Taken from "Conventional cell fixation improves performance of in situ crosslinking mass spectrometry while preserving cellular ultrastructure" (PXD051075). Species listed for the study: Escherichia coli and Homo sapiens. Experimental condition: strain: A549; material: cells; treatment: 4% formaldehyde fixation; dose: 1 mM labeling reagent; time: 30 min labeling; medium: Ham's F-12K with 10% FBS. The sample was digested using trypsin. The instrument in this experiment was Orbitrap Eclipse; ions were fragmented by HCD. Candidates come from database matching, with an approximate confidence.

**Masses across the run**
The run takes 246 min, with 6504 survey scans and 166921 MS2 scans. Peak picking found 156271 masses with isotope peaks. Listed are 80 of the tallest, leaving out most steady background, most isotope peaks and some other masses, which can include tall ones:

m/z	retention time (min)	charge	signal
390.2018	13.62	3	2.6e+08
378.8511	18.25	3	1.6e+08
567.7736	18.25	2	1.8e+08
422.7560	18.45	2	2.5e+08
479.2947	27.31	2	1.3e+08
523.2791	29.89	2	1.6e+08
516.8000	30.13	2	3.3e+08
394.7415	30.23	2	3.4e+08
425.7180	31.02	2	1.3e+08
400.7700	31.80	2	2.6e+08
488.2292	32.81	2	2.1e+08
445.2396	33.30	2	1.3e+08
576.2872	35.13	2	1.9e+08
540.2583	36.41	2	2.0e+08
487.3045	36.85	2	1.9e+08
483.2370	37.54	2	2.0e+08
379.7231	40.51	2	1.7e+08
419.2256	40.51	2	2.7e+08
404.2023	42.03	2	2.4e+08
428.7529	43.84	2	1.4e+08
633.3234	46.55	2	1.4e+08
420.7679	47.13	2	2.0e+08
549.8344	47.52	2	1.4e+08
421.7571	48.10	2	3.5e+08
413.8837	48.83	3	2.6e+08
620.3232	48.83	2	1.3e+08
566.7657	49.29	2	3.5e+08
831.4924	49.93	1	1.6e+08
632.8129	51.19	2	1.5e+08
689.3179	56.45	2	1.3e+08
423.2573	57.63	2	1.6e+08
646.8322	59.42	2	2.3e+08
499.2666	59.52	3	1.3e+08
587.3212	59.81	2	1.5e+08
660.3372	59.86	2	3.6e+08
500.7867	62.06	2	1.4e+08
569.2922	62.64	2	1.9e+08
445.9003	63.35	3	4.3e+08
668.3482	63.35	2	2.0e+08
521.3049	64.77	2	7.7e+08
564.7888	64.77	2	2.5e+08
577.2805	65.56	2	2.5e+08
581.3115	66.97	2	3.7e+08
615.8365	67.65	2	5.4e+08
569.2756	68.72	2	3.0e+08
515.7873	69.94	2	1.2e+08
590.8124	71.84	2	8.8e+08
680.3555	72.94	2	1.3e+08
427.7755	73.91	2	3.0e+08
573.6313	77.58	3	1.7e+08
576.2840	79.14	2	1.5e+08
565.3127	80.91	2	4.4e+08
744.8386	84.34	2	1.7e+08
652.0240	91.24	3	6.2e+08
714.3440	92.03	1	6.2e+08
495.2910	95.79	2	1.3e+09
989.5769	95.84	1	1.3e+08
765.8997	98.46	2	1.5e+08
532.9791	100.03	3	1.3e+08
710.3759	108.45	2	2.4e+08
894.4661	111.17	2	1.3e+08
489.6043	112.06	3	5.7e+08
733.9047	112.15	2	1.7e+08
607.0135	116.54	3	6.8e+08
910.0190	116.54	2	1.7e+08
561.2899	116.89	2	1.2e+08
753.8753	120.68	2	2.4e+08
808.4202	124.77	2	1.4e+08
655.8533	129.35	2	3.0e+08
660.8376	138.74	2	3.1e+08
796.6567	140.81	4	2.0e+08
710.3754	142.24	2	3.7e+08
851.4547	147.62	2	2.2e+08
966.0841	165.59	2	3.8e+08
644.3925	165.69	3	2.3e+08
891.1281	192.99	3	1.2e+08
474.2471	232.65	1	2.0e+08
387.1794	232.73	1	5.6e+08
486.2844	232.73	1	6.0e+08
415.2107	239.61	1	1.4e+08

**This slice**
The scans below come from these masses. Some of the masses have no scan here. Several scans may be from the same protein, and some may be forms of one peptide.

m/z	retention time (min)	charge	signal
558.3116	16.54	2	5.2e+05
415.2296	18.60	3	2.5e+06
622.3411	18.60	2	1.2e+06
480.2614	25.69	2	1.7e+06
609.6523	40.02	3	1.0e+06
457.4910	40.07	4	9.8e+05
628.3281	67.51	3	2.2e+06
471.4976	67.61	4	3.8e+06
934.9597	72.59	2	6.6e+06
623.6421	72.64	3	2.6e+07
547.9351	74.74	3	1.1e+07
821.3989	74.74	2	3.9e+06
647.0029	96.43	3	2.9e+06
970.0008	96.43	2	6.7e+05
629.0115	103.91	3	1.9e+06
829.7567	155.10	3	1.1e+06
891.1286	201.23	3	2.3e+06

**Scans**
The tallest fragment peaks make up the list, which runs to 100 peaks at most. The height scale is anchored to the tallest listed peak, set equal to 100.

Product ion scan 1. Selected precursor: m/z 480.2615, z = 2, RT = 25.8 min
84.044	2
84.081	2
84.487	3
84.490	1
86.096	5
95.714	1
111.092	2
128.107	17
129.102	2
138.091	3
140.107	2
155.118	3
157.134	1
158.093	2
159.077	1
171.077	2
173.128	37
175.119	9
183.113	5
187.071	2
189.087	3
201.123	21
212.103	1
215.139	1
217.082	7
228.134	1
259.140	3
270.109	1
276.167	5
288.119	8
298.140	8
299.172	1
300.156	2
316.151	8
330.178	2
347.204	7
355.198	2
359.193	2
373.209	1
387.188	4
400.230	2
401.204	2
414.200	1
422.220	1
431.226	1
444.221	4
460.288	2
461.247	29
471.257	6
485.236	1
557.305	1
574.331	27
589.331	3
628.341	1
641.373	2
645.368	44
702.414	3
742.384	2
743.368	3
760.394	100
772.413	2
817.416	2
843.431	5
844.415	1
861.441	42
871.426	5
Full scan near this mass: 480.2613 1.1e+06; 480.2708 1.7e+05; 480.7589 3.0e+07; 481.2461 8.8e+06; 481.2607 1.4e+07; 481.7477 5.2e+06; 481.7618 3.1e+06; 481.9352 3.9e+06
Candidate: QELEK(prop)TR
Est. probability: 30%
Not ruled out: IQEELATR - 10%
The fragments do not clearly separate these candidates.
Protein: Myosin-9 (MYH9, P35579) (or a close relative), if the peptide is right
Assignments (first sequence): 84.044: immonium E-H2O; 86.096: immonium L/I; 158.093: y1-NH3; 175.119: y1; 259.140: y2-NH3; 276.167: y2; 460.288: y3; 471.257: precursor-H2O²⁺; 589.331: y4; 702.414: y5

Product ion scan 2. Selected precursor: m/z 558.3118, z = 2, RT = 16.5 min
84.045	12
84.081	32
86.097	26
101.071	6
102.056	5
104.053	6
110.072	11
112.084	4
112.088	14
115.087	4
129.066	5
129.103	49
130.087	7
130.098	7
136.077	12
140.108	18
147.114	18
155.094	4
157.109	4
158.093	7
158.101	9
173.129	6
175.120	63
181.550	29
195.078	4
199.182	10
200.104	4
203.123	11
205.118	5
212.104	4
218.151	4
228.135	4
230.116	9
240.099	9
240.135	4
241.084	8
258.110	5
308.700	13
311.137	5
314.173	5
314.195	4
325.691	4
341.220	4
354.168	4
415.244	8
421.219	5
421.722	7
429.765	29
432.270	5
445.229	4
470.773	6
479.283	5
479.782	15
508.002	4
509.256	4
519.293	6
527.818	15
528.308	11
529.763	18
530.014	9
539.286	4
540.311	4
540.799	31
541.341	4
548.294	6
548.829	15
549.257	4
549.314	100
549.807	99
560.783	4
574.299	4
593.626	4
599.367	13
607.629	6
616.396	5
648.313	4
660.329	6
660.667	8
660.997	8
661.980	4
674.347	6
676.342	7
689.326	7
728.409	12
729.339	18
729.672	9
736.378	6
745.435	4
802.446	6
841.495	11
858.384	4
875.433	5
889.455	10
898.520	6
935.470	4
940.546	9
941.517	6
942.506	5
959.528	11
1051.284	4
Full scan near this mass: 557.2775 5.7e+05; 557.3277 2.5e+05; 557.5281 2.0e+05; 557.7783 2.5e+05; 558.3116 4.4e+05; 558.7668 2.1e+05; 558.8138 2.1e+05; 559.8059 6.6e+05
Candidate: QELEK(prop)TRR
Est. probability: 90%
Protein: Myosin-9 (MYH9, P35579)
Assignments: 84.045: immonium E-H2O; 86.097: immonium L/I; 101.071: a1; 102.056: immonium E; 112.088: immonium R-NH3; 157.109: y1-H2O; 158.093: y1-NH3; 175.120: y1; 230.116: a2; 240.099: b2-H2O; 241.084: b2-NH3; 258.110: b2; 308.700: y4²⁺; 314.173: int EK(prop); 314.195: y2-NH3; 354.168: b3-NH3; 415.244: y3-NH3; 429.765: y6²⁺; 432.270: y3; 528.308: int LEK(prop)T; 549.314: precursor-H2O²⁺; 549.807: precursor-NH3²⁺; 599.367: y4-NH3; 616.396: y4; 728.409: y5-NH3; 745.435: y5; 841.495: y6-NH3; 941.517: b7

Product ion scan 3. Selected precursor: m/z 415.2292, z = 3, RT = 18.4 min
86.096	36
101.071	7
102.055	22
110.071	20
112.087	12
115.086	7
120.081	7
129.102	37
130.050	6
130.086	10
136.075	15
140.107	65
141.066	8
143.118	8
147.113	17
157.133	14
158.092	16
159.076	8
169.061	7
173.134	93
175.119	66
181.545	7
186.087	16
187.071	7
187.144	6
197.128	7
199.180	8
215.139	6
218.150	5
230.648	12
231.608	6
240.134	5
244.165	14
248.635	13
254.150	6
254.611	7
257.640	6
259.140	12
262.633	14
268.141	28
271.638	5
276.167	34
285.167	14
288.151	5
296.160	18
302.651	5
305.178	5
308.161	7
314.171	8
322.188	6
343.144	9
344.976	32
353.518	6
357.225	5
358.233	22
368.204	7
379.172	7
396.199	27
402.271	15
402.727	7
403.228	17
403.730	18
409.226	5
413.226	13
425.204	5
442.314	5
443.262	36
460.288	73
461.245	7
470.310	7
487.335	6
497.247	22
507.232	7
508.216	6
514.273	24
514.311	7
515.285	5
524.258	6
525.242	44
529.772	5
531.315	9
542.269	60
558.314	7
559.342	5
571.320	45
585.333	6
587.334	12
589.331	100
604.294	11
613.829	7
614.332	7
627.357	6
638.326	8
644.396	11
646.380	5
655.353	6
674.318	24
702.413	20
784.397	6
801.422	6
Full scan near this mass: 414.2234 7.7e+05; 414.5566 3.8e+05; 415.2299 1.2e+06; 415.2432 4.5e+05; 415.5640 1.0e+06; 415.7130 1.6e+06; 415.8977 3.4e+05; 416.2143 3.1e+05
Candidate: QRQELEK(prop)TR
Est. probability: 90%
Protein: Myosin-9 (MYH9, P35579)
Assignments: 86.096: immonium L/I; 101.071: a1; 102.055: immonium E; 112.087: immonium R-NH3; 158.092: y1-NH3; 175.119: y1; 230.648: y3²⁺; 259.140: y2-NH3; 262.633: b4-H2O²⁺; 268.141: b2-NH3; 271.638: b4²⁺; 276.167: y2; 285.167: b2; 296.160: int EK(prop)-H2O; 314.171: int EK(prop); 396.199: b3-NH3; 409.226: precursor-H2O³⁺; 413.226: b3; 443.262: y3-NH3; 460.288: y3; 514.273: a4; 524.258: b4-H2O; 525.242: b4-NH3; 542.269: b4; 558.314: y8²⁺; 571.320: y4-H2O; 589.331: y4; 627.357: a5; 638.326: b5-NH3; 655.353: b5; 702.413: y5; 784.397: b6

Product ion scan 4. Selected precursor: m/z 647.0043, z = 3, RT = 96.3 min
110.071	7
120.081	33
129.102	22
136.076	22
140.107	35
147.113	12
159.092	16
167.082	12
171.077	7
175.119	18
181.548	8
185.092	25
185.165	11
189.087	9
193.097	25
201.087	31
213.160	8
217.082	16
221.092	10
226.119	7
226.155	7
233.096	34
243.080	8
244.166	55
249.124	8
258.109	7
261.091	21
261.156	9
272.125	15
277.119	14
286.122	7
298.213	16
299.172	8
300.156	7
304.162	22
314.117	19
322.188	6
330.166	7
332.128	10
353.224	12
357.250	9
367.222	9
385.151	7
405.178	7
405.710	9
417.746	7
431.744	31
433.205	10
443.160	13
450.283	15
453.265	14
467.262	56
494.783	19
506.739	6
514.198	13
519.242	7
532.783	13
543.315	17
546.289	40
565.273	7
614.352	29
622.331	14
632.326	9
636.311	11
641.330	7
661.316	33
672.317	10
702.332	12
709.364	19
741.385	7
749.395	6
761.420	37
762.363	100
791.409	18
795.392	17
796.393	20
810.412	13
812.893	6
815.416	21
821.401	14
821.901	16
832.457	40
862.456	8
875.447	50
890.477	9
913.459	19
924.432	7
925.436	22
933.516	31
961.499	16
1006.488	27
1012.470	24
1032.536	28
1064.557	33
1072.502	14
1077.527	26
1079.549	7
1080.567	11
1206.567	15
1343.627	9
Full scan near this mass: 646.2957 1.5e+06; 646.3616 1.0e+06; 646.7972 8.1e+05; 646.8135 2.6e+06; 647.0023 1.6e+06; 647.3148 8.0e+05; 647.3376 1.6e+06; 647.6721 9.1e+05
Candidate: LK(prop)NK(prop)HEAMITDLEER
Est. probability: 90%
Protein: Myosin-9 (MYH9, P35579)
Assignments: 110.071: immonium H; 175.119: y1; 298.213: b2; 304.162: y2; 314.117: int EAM-H2O; 330.166: int ITD; 332.128: int EAM; 367.222: b5²⁺; 431.744: b6²⁺; 433.205: y3; 467.262: b7²⁺; 532.783: b8²⁺; 546.289: y4; 565.273: int NK(prop)HE; 641.330: precursor-NH3³⁺; 661.316: y5; 672.317: y11²⁺; 762.363: y6; 812.893: y13-NH3²⁺; 821.401: y13²⁺; 821.901: y13²⁺ iso1; 875.447: y7; 913.459: y14²⁺; 933.516: b7; 1006.488: y8; 1064.557: b8; 1077.527: y9; 1206.567: y10; 1343.627: y11

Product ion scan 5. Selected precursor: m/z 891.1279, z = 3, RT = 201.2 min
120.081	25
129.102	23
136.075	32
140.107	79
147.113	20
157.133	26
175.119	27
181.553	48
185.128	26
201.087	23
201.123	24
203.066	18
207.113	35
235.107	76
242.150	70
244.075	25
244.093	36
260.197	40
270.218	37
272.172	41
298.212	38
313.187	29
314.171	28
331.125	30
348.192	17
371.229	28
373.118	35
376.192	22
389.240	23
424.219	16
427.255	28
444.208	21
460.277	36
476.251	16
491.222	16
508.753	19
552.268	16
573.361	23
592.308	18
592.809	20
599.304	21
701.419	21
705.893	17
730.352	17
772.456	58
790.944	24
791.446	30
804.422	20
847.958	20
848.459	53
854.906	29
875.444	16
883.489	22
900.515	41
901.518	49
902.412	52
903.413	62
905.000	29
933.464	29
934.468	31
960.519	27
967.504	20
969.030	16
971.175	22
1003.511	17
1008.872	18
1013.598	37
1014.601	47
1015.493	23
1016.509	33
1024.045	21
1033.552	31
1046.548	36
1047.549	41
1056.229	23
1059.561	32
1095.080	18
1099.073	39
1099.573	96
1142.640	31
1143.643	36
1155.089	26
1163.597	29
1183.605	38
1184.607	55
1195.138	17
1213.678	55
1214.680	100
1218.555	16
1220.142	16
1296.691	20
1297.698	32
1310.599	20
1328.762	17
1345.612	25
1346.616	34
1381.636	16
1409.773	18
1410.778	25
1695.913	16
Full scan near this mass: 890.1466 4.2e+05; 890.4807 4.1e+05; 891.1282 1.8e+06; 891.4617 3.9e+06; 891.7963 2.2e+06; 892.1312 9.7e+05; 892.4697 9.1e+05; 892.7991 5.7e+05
Candidate: K(prop)LEGDSTDLSDQIAELQAQIAELK
Est. probability: 85%
Protein: Myosin-9 (MYH9, P35579)
Assignments: 129.102: y1-H2O; 147.113: y1; 157.133: a1; 260.197: y2; 270.218: a2; 298.212: b2; 313.187: int QIA; 314.171: int IAE; 331.125: int SDQ; 371.229: y3-H2O; 389.240: y3; 427.255: b3; 444.208: int LSDQ; 460.277: y4; 573.361: y5; 599.304: b5; 701.419: y6; 772.456: y7; 883.489: y8-NH3; 900.515: y8; 902.412: b8; 1013.598: y9; 1014.601: y9 iso1; 1015.493: b9; 1142.640: y10; 1143.643: y10 iso1; 1213.678: y11; 1345.612: b12; 1346.616: b12 iso1

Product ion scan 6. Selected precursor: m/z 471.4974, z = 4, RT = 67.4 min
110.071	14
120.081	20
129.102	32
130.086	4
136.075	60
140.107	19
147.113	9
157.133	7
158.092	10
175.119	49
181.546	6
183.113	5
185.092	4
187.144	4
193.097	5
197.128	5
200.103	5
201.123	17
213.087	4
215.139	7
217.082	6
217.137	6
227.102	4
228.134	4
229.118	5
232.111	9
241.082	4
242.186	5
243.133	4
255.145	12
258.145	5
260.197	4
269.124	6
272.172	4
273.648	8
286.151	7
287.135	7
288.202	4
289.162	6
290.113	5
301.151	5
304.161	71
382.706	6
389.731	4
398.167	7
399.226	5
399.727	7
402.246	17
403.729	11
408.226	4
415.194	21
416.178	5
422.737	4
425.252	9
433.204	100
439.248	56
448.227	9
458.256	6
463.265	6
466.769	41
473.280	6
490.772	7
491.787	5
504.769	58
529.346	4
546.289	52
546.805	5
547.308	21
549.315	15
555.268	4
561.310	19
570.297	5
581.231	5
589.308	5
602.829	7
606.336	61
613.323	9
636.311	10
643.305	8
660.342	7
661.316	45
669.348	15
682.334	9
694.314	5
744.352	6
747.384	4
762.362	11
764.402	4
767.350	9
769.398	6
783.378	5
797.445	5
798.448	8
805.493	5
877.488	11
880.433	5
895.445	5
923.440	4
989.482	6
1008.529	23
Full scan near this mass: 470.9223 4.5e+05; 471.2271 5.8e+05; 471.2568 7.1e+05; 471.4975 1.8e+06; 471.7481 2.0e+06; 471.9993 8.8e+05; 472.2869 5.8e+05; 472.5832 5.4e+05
Against scan 4, this peptide measures about 56.03 Da lighter. Shared peaks include scan 4's y1, y2, y3, y4, y5 and y6. Shifted by that mass, divided by the ion's charge: that scan's b2 to 242.186, b6²⁺ to 403.729, b7 to 877.488, b7²⁺ to 439.248, b8 to 1008.529.
Candidate: LKNK(prop)HEAMITDLEER
Est. probability: 70%
Not ruled out: LK(prop)NKHEAMITDLEER - 15%
Localization is not certain.
Protein: Myosin-9 (MYH9, P35579)
Assignments (first sequence): 110.071: immonium H; 158.092: y1-NH3; 175.119: y1; 187.144: int IT-CO; 197.128: int IT-H2O; 201.123: int DL-CO; 215.139: int IT; 217.082: int TD; 229.118: int DL; 242.186: b2; 243.133: int LE; 273.648: y4²⁺; 286.151: y2-H2O; 287.135: y2-NH3; 304.161: y2; 403.729: b6²⁺; 408.226: b10³⁺; 415.194: y3-H2O; 416.178: y3-NH3; 433.204: y3; 439.248: b7²⁺; 504.769: b8²⁺; 546.289: y4; 561.310: b9²⁺; 602.829: b10-H2O²⁺; 643.305: y5-H2O; 660.342: b11-H2O²⁺; 661.316: y5; 669.348: b11²⁺; 744.352: y6-H2O; 762.362: y6; 877.488: b7; 1008.529: b8

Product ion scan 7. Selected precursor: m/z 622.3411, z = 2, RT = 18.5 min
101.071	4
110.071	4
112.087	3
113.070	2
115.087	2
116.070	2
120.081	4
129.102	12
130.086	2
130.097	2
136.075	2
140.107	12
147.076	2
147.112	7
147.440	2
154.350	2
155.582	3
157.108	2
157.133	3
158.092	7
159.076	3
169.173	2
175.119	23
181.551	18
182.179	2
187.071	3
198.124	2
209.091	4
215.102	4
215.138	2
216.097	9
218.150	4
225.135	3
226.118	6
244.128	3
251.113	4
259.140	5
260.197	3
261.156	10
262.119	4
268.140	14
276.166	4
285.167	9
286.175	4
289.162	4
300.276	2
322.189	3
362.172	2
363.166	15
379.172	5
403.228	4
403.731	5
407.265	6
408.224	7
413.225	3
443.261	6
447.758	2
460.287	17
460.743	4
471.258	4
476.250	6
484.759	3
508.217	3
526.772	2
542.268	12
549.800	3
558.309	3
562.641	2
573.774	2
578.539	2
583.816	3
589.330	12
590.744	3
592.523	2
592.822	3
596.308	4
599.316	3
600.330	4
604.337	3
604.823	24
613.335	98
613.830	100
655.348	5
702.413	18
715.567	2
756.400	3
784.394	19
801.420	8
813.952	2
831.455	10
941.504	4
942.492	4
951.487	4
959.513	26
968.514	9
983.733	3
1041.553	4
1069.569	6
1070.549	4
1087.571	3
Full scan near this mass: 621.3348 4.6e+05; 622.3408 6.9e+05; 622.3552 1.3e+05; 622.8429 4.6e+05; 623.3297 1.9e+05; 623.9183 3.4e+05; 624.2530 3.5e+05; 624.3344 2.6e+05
Same neutral mass as scan 3, at another charge and at about the same time. Recurring here: scan 3's b5, b6, y1, y2, y3, y4, y5 and y8²⁺.
Candidate: QRQELEK(prop)TR
Est. probability: 90%
Protein: Myosin-9 (MYH9, P35579)
Assignments: 101.071: a1; 112.087: immonium R-NH3; 157.108: y1-H2O; 158.092: y1-NH3; 175.119: y1; 259.140: y2-NH3; 268.140: b2-NH3; 276.166: y2; 285.167: b2; 286.175: int K(prop)T; 413.225: b3; 443.261: y3-NH3; 460.287: y3; 471.258: y7-H2O²⁺; 476.250: b7-NH3²⁺; 484.759: b7²⁺; 526.772: b8-NH3²⁺; 542.268: b4; 549.800: y8-NH3²⁺; 558.309: y8²⁺; 589.330: y4; 613.335: precursor-H2O²⁺; 613.830: precursor-NH3²⁺; 655.348: b5; 702.413: y5; 756.400: a6; 784.394: b6; 831.455: y6; 941.504: y7-H2O; 942.492: y7-NH3; 951.487: b7-NH3; 959.513: y7; 968.514: b7; 1069.569: b8

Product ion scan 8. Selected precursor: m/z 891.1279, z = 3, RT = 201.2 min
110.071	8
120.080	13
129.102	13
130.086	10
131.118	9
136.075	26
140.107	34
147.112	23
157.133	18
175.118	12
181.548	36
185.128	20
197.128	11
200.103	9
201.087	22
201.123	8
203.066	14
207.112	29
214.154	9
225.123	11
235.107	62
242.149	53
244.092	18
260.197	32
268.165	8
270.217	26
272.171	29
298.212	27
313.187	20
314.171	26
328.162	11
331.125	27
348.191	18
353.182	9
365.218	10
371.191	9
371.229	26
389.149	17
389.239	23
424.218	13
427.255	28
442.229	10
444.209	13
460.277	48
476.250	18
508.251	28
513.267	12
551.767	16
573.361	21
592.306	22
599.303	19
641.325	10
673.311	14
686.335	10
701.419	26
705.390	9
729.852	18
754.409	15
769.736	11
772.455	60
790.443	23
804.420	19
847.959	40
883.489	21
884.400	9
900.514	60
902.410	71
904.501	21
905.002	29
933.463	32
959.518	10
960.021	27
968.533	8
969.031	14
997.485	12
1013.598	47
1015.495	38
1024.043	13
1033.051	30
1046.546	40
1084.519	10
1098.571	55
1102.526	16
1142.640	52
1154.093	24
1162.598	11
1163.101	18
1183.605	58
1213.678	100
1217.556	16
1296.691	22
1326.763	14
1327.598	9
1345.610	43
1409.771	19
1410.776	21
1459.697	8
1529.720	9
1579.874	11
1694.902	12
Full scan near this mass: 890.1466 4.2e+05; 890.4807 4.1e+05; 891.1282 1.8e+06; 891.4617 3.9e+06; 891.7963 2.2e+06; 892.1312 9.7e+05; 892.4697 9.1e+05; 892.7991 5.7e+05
Same precursor as scan 5 and at about the same time. A modification may sit on another residue here, which would move the fragments between the two sites. Recurring here: that scan's y4, y5, y6, y7, y8, y9, y10 and y11.
Candidate: (prop)-KLEGDSTDLSDQIAELQAQIAELK
Est. probability: 80%
Protein: Myosin-9 (MYH9, P35579), if the peptide is right
Assignments: 129.102: y1-H2O; 130.086: y1-NH3; 147.112: y1; 157.133: a1; 185.128: b1; 200.103: int QA; 201.087: int AE; 201.123: int LS; 203.066: int DS; 214.154: int QI-CO; 242.149: int QI; 244.092: int DQ; 260.197: y2; 270.217: a2; 298.212: b2; 313.187: int QIA; 314.171: int IAE; 328.162: int QAQ; 331.125: int SDQ; 353.182: int ELQ-H2O; 371.191: int ELQ; 371.229: y3-H2O; 389.239: y3; 427.255: b3; 442.229: int QIAE; 444.209: int LSDQ; 460.277: y4; 508.251: b9²⁺; 551.767: b10²⁺; 573.361: y5; 599.303: b5; 673.311: b12²⁺; 686.335: b6; 701.419: y6; 729.852: b13²⁺; 772.455: y7; 883.489: y8-NH3; 884.400: b8-H2O; 900.514: y8; 902.410: b8; 997.485: b9-H2O; 1013.598: y9; 1015.495: b9; 1084.519: b10-H2O; 1102.526: b10; 1142.640: y10; 1213.678: y11; 1217.556: b11; 1326.763: y12; 1327.598: b12-H2O; 1345.610: b12; 1529.720: b14

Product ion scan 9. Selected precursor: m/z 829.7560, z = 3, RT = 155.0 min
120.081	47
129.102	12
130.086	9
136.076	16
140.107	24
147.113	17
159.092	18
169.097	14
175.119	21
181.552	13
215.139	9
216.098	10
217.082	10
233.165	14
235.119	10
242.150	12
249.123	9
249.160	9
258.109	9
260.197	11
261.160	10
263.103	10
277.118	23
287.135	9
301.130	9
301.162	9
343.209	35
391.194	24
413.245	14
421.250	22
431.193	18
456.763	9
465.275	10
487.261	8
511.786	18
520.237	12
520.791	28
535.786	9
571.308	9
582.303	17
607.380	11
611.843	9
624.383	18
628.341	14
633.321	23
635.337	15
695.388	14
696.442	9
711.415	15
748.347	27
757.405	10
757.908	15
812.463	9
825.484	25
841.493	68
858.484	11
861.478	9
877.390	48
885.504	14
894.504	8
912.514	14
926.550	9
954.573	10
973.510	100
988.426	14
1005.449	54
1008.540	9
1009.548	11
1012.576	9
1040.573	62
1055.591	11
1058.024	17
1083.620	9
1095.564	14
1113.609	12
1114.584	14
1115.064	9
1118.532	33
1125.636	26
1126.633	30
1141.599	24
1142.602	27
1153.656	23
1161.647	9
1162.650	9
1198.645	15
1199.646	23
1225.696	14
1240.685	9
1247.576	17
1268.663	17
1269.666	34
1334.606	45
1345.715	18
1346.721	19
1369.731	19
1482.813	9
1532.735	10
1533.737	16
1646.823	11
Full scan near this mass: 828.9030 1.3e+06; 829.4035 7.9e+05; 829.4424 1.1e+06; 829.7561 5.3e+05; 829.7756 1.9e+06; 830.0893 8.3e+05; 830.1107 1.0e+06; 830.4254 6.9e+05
Candidate: K(prop)IRELESQISELQEDLESER
Est. probability: 85%
Protein: Myosin-9 (MYH9, P35579)
Assignments: 175.119: y1; 287.135: y2-NH3; 391.194: y3; 413.245: b6²⁺; 456.763: b7²⁺; 511.786: b8-H2O²⁺; 520.237: y4; 520.791: b8²⁺; 611.843: b10-H2O²⁺; 633.321: y5; 696.442: b5; 748.347: y6; 825.484: b6; 877.390: y7; 894.504: b7-H2O; 912.514: b7; 988.426: y8-NH3; 1005.449: y8; 1012.576: a8; 1040.573: b8; 1118.532: y9; 1153.656: b9; 1240.685: b10; 1247.576: y10; 1334.606: y11; 1369.731: b11; 1482.813: b12

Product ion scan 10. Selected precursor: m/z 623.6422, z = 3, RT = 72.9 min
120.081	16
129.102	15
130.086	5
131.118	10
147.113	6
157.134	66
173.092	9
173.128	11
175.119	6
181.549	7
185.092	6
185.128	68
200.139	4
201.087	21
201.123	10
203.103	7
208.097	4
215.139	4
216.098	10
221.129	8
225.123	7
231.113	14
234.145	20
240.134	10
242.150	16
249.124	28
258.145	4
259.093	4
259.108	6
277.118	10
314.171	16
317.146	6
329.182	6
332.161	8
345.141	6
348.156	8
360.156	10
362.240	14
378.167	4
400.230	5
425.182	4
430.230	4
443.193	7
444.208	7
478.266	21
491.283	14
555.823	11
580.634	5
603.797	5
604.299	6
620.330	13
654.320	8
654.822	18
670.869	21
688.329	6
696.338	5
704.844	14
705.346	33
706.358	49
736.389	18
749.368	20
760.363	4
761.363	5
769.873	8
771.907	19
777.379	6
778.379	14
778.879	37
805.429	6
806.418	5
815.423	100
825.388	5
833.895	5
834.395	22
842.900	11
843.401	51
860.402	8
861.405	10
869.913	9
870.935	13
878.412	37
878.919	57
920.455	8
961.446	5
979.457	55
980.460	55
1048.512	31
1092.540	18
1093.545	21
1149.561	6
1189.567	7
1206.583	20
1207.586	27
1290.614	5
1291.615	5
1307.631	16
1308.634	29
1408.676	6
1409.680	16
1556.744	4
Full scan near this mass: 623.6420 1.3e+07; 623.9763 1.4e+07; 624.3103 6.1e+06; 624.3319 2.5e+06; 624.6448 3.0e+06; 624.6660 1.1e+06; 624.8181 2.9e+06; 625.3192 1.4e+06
Candidate: IAEFTTNLTEEEEKSK
Est. probability: 99%
Protein: Myosin-9 (MYH9, P35579)
Assignments: 120.081: immonium F; 129.102: y1-H2O; 130.086: y1-NH3; 147.113: y1; 157.134: a2; 185.128: b2; 234.145: y2; 314.171: b3; 317.146: int TTN; 329.182: int TNL; 348.156: int AEF; 360.156: int EFT-H2O; 362.240: y3; 378.167: int EFT; 430.230: int TTNL; 491.283: y4; 603.797: y10²⁺; 604.299: y10²⁺ iso1; 620.330: y5; 654.320: y11²⁺; 704.844: y12²⁺; 749.368: y6; 769.873: y13-NH3²⁺; 777.379: b7; 778.379: y13²⁺; 833.895: y14-H2O²⁺; 842.900: y14²⁺; 860.402: y7-H2O; 869.913: y15-NH3²⁺; 878.412: y7; 961.446: y8-H2O; 979.457: y8; 980.460: y8 iso1; 1092.540: y9; 1093.545: y9 iso1; 1189.567: y10-NH3; 1206.583: y10; 1207.586: y10 iso1; 1290.614: y11-NH3; 1291.615: y11-NH3 iso1; 1307.631: y11; 1408.676: y12

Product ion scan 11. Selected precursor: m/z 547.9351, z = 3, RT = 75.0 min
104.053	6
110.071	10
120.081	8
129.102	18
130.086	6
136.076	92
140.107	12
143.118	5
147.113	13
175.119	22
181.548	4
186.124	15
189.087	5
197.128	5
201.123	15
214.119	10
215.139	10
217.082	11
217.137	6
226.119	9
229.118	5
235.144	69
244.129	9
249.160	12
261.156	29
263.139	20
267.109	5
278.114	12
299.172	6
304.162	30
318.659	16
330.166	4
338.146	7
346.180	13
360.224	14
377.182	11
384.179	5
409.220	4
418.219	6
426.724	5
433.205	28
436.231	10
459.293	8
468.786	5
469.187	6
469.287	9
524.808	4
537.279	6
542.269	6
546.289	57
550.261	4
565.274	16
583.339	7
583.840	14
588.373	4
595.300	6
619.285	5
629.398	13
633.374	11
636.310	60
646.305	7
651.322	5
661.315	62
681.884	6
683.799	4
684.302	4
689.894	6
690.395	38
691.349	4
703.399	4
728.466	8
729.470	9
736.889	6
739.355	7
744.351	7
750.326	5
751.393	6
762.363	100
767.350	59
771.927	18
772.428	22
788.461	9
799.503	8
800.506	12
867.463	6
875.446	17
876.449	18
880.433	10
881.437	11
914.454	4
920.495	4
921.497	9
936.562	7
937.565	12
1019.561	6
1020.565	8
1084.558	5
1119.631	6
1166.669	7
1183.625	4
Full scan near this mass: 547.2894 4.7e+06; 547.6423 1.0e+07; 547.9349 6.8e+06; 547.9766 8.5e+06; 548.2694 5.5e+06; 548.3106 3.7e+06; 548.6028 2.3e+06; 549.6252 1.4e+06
Compared with scan 4, this peptide measures about 297.21 Da lighter. Recurring here: that scan's y1, y2, y3, y4, y5, y6 and y7. Moved by the same mass, divided by the ion's charge: that scan's b7 to 636.310 (b5 here), b7²⁺ to 318.659 (b5²⁺ here), b8 to 767.350 (b6 here), b8²⁺ to 384.179 (b6²⁺ here).
Candidate: NK(prop)HEAMITDLEER
Est. probability: 90%
Protein: Myosin-9 (MYH9, P35579)
Assignments: 104.053: immonium M; 110.071: immonium H; 175.119: y1; 299.172: b2; 304.162: y2; 318.659: b5²⁺; 330.166: int ITD; 338.146: int HEA; 346.180: int MIT; 384.179: b6²⁺; 418.219: b3-H2O; 433.205: y3; 436.231: b3; 469.187: int HEAM; 537.279: a4; 546.289: y4; 565.274: b4; 619.285: b5-NH3; 636.310: b5; 661.315: y5; 739.355: a6; 744.351: y6-H2O; 750.326: b6-NH3; 762.363: y6; 767.350: b6; 875.446: y7; 876.449: y7 iso1; 880.433: b7; 881.437: b7 iso1

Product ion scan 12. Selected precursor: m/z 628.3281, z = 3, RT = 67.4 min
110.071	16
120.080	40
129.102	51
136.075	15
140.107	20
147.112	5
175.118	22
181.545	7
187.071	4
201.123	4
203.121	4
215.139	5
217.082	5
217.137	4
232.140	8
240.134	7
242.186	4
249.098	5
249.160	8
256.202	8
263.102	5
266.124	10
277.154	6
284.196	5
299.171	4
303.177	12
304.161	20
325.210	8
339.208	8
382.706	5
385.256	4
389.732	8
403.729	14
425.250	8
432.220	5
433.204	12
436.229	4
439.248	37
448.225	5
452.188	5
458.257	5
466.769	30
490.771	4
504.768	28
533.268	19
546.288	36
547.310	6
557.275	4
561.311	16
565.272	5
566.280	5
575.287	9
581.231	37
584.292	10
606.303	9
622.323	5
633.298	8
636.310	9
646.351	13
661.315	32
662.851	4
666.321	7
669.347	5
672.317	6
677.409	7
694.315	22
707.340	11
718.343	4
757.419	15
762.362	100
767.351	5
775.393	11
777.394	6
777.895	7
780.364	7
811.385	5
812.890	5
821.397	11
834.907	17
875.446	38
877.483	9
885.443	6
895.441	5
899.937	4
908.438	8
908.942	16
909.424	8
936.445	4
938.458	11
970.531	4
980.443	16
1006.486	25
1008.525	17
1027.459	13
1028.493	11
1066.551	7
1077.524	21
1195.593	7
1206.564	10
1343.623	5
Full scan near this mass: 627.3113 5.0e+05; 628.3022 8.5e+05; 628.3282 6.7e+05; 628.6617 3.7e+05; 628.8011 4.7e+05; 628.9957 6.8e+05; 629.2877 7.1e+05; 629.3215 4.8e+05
Against scan 4, this peptide measures about 56.03 Da lighter. The peaks in common include scan 4's y6, y7, y8, y9, y10, y11, y11²⁺ and y13²⁺. Moved by the same mass, divided by the ion's charge: that scan's b2 to 242.186, b5²⁺ to 339.208, b6²⁺ to 403.729, b7 to 877.483, b7²⁺ to 439.248.
Candidate: LKNK(prop)HEAMITDLEER
Est. probability: 85%
Protein: Myosin-9 (MYH9, P35579)
Assignments: 110.071: immonium H; 175.118: y1; 215.139: int IT; 217.082: int TD; 242.186: b2; 299.171: int NK(prop); 304.161: y2; 339.208: b5²⁺; 403.729: b6²⁺; 433.204: y3; 436.229: int NK(prop)H; 439.248: b7²⁺; 504.768: b8²⁺; 546.288: y4; 561.311: b9²⁺; 565.272: int NK(prop)HE; 622.323: precursor-H2O³⁺; 661.315: y5; 669.347: b11²⁺; 672.317: y11²⁺; 677.409: b5; 762.362: y6; 812.890: y13-NH3²⁺; 821.397: y13²⁺; 875.446: y7; 877.483: b7; 885.443: y14²⁺; 1006.486: y8; 1008.525: b8; 1077.524: y9; 1206.564: y10; 1343.623: y11

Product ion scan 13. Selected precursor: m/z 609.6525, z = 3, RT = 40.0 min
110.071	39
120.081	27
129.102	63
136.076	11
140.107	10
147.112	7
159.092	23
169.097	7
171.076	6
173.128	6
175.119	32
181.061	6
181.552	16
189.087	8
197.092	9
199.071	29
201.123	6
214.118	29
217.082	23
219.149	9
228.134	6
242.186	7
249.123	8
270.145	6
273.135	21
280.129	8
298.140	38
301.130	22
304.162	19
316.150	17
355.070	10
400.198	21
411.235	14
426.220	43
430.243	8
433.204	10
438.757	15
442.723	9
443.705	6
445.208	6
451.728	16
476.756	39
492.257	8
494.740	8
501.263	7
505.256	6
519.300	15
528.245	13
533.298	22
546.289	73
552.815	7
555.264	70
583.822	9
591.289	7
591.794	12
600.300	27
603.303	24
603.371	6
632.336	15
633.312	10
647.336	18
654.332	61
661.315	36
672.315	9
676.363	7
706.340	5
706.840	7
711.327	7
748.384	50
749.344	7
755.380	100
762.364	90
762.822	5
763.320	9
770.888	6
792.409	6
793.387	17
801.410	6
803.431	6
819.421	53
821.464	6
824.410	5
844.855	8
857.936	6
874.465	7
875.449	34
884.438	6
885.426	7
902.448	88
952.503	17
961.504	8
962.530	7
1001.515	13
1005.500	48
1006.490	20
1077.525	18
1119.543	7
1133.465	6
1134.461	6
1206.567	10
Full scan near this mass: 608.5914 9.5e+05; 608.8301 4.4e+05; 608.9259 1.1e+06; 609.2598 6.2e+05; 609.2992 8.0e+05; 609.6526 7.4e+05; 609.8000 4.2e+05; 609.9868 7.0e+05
Relative to scan 12, the neutral mass is about 56.03 Da lighter. The peaks in common include scan 12's y4, y5, y6, y7, y8, y9, y10 and y11²⁺. Shifted by that mass, divided by the ion's charge: scan 12's b7 to 821.464, b7²⁺ to 411.235, b8 to 952.503, b8²⁺ to 476.756, b9²⁺ to 533.298.
Candidate: LKNKHEAMITDLEER
Est. probability: 99%
Protein: Myosin-9 (MYH9, P35579)
Assignments: 110.071: immonium H; 175.119: y1; 242.186: b2; 304.162: y2; 411.235: b7²⁺; 433.204: y3; 476.756: b8²⁺; 494.740: y8-H2O²⁺; 533.298: b9²⁺; 546.289: y4; 583.822: b10²⁺; 603.371: b5-H2O; 661.315: y5; 672.315: y11²⁺; 762.364: y6; 793.387: y13²⁺; 821.464: b7; 875.449: y7; 952.503: b8; 1006.490: y8; 1077.525: y9; 1206.567: y10
Further peaks fit a co-eluting peptide: ESVFTVEGGHR (2+, m/z 609.30): 217.082: b2; 316.150: b3; 426.220: y4; 555.264: y5; 654.332: y6; 755.380: y7; 902.448: y8; 1001.515: y9

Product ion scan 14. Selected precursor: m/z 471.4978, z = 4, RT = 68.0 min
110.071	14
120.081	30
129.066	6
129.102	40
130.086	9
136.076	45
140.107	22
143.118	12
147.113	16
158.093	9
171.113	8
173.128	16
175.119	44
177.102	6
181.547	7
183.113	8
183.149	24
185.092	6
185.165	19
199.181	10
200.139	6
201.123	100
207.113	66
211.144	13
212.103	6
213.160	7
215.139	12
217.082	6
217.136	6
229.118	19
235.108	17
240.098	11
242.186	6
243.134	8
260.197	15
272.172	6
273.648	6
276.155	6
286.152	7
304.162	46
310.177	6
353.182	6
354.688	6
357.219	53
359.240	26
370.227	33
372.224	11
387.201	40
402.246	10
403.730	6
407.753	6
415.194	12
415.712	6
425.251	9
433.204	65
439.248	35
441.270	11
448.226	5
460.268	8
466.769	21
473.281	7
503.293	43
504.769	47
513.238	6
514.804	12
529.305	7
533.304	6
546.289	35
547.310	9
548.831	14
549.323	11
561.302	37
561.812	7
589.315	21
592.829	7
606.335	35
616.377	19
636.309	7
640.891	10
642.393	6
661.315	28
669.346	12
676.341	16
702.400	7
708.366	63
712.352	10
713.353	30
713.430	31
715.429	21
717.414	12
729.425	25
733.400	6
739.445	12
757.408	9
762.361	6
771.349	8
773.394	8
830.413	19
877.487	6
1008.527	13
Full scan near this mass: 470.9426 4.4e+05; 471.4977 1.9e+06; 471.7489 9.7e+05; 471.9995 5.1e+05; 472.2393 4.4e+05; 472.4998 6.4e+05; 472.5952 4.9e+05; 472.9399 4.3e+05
Same neutral mass as scan 12, at another charge. Shared peaks include that scan's b8²⁺, b11²⁺, y1, y2, y3, y4, y5 and y6.
Candidate: LKNK(prop)HEAMITDLEER
Est. probability: 70%
Not ruled out: LK(prop)NKHEAMITDLEER - 15%
Localization is not certain.
Protein: Myosin-9 (MYH9, P35579)
Assignments (first sequence): 110.071: immonium H; 158.093: y1-NH3; 175.119: y1; 242.186: b2; 273.648: y4²⁺; 286.152: y2-H2O; 304.162: y2; 403.730: b6²⁺; 415.194: y3-H2O; 433.204: y3; 439.248: b7²⁺; 504.769: b8²⁺; 546.289: y4; 661.315: y5; 669.346: b11²⁺; 762.361: y6; 877.487: b7; 1008.527: b8

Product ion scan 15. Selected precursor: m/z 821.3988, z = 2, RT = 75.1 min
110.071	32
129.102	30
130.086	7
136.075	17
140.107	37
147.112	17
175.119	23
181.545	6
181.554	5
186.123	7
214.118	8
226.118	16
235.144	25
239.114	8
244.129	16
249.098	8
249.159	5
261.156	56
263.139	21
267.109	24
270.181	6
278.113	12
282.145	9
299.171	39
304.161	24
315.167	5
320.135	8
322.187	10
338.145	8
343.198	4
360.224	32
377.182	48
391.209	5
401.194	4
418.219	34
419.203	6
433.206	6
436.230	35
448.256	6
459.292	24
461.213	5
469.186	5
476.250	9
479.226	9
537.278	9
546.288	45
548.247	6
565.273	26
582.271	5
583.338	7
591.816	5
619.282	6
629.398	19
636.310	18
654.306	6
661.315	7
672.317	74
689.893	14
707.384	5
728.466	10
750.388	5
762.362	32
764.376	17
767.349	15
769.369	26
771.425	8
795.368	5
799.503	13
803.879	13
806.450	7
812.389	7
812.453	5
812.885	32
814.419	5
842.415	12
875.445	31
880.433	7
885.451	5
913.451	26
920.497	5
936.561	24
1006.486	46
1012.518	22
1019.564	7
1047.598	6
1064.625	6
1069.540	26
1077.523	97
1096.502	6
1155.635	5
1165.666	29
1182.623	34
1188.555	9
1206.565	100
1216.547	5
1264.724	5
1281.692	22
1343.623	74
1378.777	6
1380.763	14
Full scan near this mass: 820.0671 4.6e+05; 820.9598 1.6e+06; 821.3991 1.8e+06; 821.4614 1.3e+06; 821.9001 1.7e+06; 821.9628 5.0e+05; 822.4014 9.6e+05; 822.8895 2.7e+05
The same neutral mass as scan 11, at another charge and at about the same time. The peaks in common include scan 11's b7, y1, y2, y3, y4, y5, y6 and y7.
Candidate: NK(prop)HEAMITDLEER
Est. probability: 90%
Protein: Myosin-9 (MYH9, P35579)
Assignments: 110.071: immonium H; 175.119: y1; 239.114: int HE-CO; 249.098: int HE-H2O; 267.109: int HE; 282.145: b2-NH3; 299.171: b2; 304.161: y2; 320.135: int HEA-H2O; 322.187: int K(prop)H; 338.145: int HEA; 418.219: b3-H2O; 419.203: b3-NH3; 433.206: y3; 436.230: b3; 469.186: int HEAM; 537.278: a4; 546.288: y4; 548.247: b4-NH3; 565.273: b4; 619.282: b5-NH3; 636.310: b5; 661.315: y5; 672.317: y11²⁺; 762.362: y6; 764.376: y12²⁺; 767.349: b6; 812.389: precursor-H2O²⁺; 812.885: precursor-NH3²⁺; 875.445: y7; 880.433: b7; 1006.486: y8; 1077.523: y9; 1096.502: b9; 1188.555: y10-H2O; 1206.565: y10; 1343.623: y11

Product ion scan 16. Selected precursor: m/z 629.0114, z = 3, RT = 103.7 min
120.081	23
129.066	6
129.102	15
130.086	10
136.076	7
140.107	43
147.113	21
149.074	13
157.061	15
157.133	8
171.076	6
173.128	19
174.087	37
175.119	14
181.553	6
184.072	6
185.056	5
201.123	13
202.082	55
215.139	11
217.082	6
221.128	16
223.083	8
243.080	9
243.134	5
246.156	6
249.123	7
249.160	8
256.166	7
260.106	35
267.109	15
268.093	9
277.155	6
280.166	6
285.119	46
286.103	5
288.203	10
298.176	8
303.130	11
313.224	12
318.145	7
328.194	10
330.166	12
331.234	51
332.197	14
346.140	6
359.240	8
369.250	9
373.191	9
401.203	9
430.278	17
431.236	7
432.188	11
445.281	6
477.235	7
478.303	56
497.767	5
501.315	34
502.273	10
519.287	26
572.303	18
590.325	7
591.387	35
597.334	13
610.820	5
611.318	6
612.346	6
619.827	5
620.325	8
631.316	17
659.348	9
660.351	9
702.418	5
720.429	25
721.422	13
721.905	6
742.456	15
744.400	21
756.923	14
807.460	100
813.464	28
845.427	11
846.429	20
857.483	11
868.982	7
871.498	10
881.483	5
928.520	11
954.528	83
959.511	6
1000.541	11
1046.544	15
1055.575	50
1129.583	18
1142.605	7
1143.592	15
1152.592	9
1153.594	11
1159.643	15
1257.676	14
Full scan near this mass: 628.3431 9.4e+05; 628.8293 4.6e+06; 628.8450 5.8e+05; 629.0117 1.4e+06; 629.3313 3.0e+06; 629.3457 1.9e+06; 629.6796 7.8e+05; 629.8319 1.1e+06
Candidate: MQLAK(prop)KEEELQAALAR
Est. probability: 80%
Not ruled out: MQLAKK(prop)EEELQAALAR - 5%
Localization is not certain.
Protein: Myosin-9 (MYH9, P35579) (or a close relative)
Assignments (first sequence): 175.119: y1; 243.080: b2-NH3; 246.156: y2; 260.106: b2; 359.240: y3; 373.191: b3; 430.278: y4; 501.315: y5; 611.318: b5-NH3; 612.346: y6-NH3; 619.827: b10-H2O²⁺; 742.456: y7; 756.923: y13²⁺; 813.464: y14²⁺; 868.982: y15-NH3²⁺; 871.498: y8; 1000.541: y9; 1129.583: y10; 1257.676: y11

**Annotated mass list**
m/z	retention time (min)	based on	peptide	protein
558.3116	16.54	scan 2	QELEK(prop)TRR	MYH9
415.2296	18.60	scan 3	QRQELEK(prop)TR	MYH9
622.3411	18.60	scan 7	QRQELEK(prop)TR	MYH9
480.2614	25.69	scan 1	QELEK(prop)TR (only a guess)	MYH9 (or a close relative), if the peptide is right
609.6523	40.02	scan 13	LKNKHEAMITDLEER	MYH9
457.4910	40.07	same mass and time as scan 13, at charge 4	LKNKHEAMITDLEER	MYH9
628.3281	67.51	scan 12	LKNK(prop)HEAMITDLEER	MYH9
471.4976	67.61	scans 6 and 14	LKNK(prop)HEAMITDLEER (site uncertain)	MYH9
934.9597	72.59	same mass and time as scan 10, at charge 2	IAEFTTNLTEEEEKSK	MYH9
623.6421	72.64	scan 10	IAEFTTNLTEEEEKSK	MYH9
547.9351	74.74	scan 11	NK(prop)HEAMITDLEER	MYH9
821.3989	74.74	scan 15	NK(prop)HEAMITDLEER	MYH9
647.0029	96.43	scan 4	LK(prop)NK(prop)HEAMITDLEER	MYH9
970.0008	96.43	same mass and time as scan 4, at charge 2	LK(prop)NK(prop)HEAMITDLEER	MYH9
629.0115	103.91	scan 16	MQLAK(prop)KEEELQAALAR (site uncertain)	MYH9 (or a close relative)
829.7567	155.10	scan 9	K(prop)IRELESQISELQEDLESER	MYH9
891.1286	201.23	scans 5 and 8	K(prop)LEGDSTDLSDQIAELQAQIAELK	MYH9

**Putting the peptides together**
- Scans 2, 3, 4, 5, 6, 7, 9, 10, 11, 12, 13, 14, 15 and 16: 8 peptides of Myosin-9 (MYH9, P35579). These scans cover residues 1001-1016, 1021-1035, 1042-1091 and 1105-1124 of its 1960 residues. 1 of the peptides could also come from a close relative. Scans 1 and 8 may belong here too.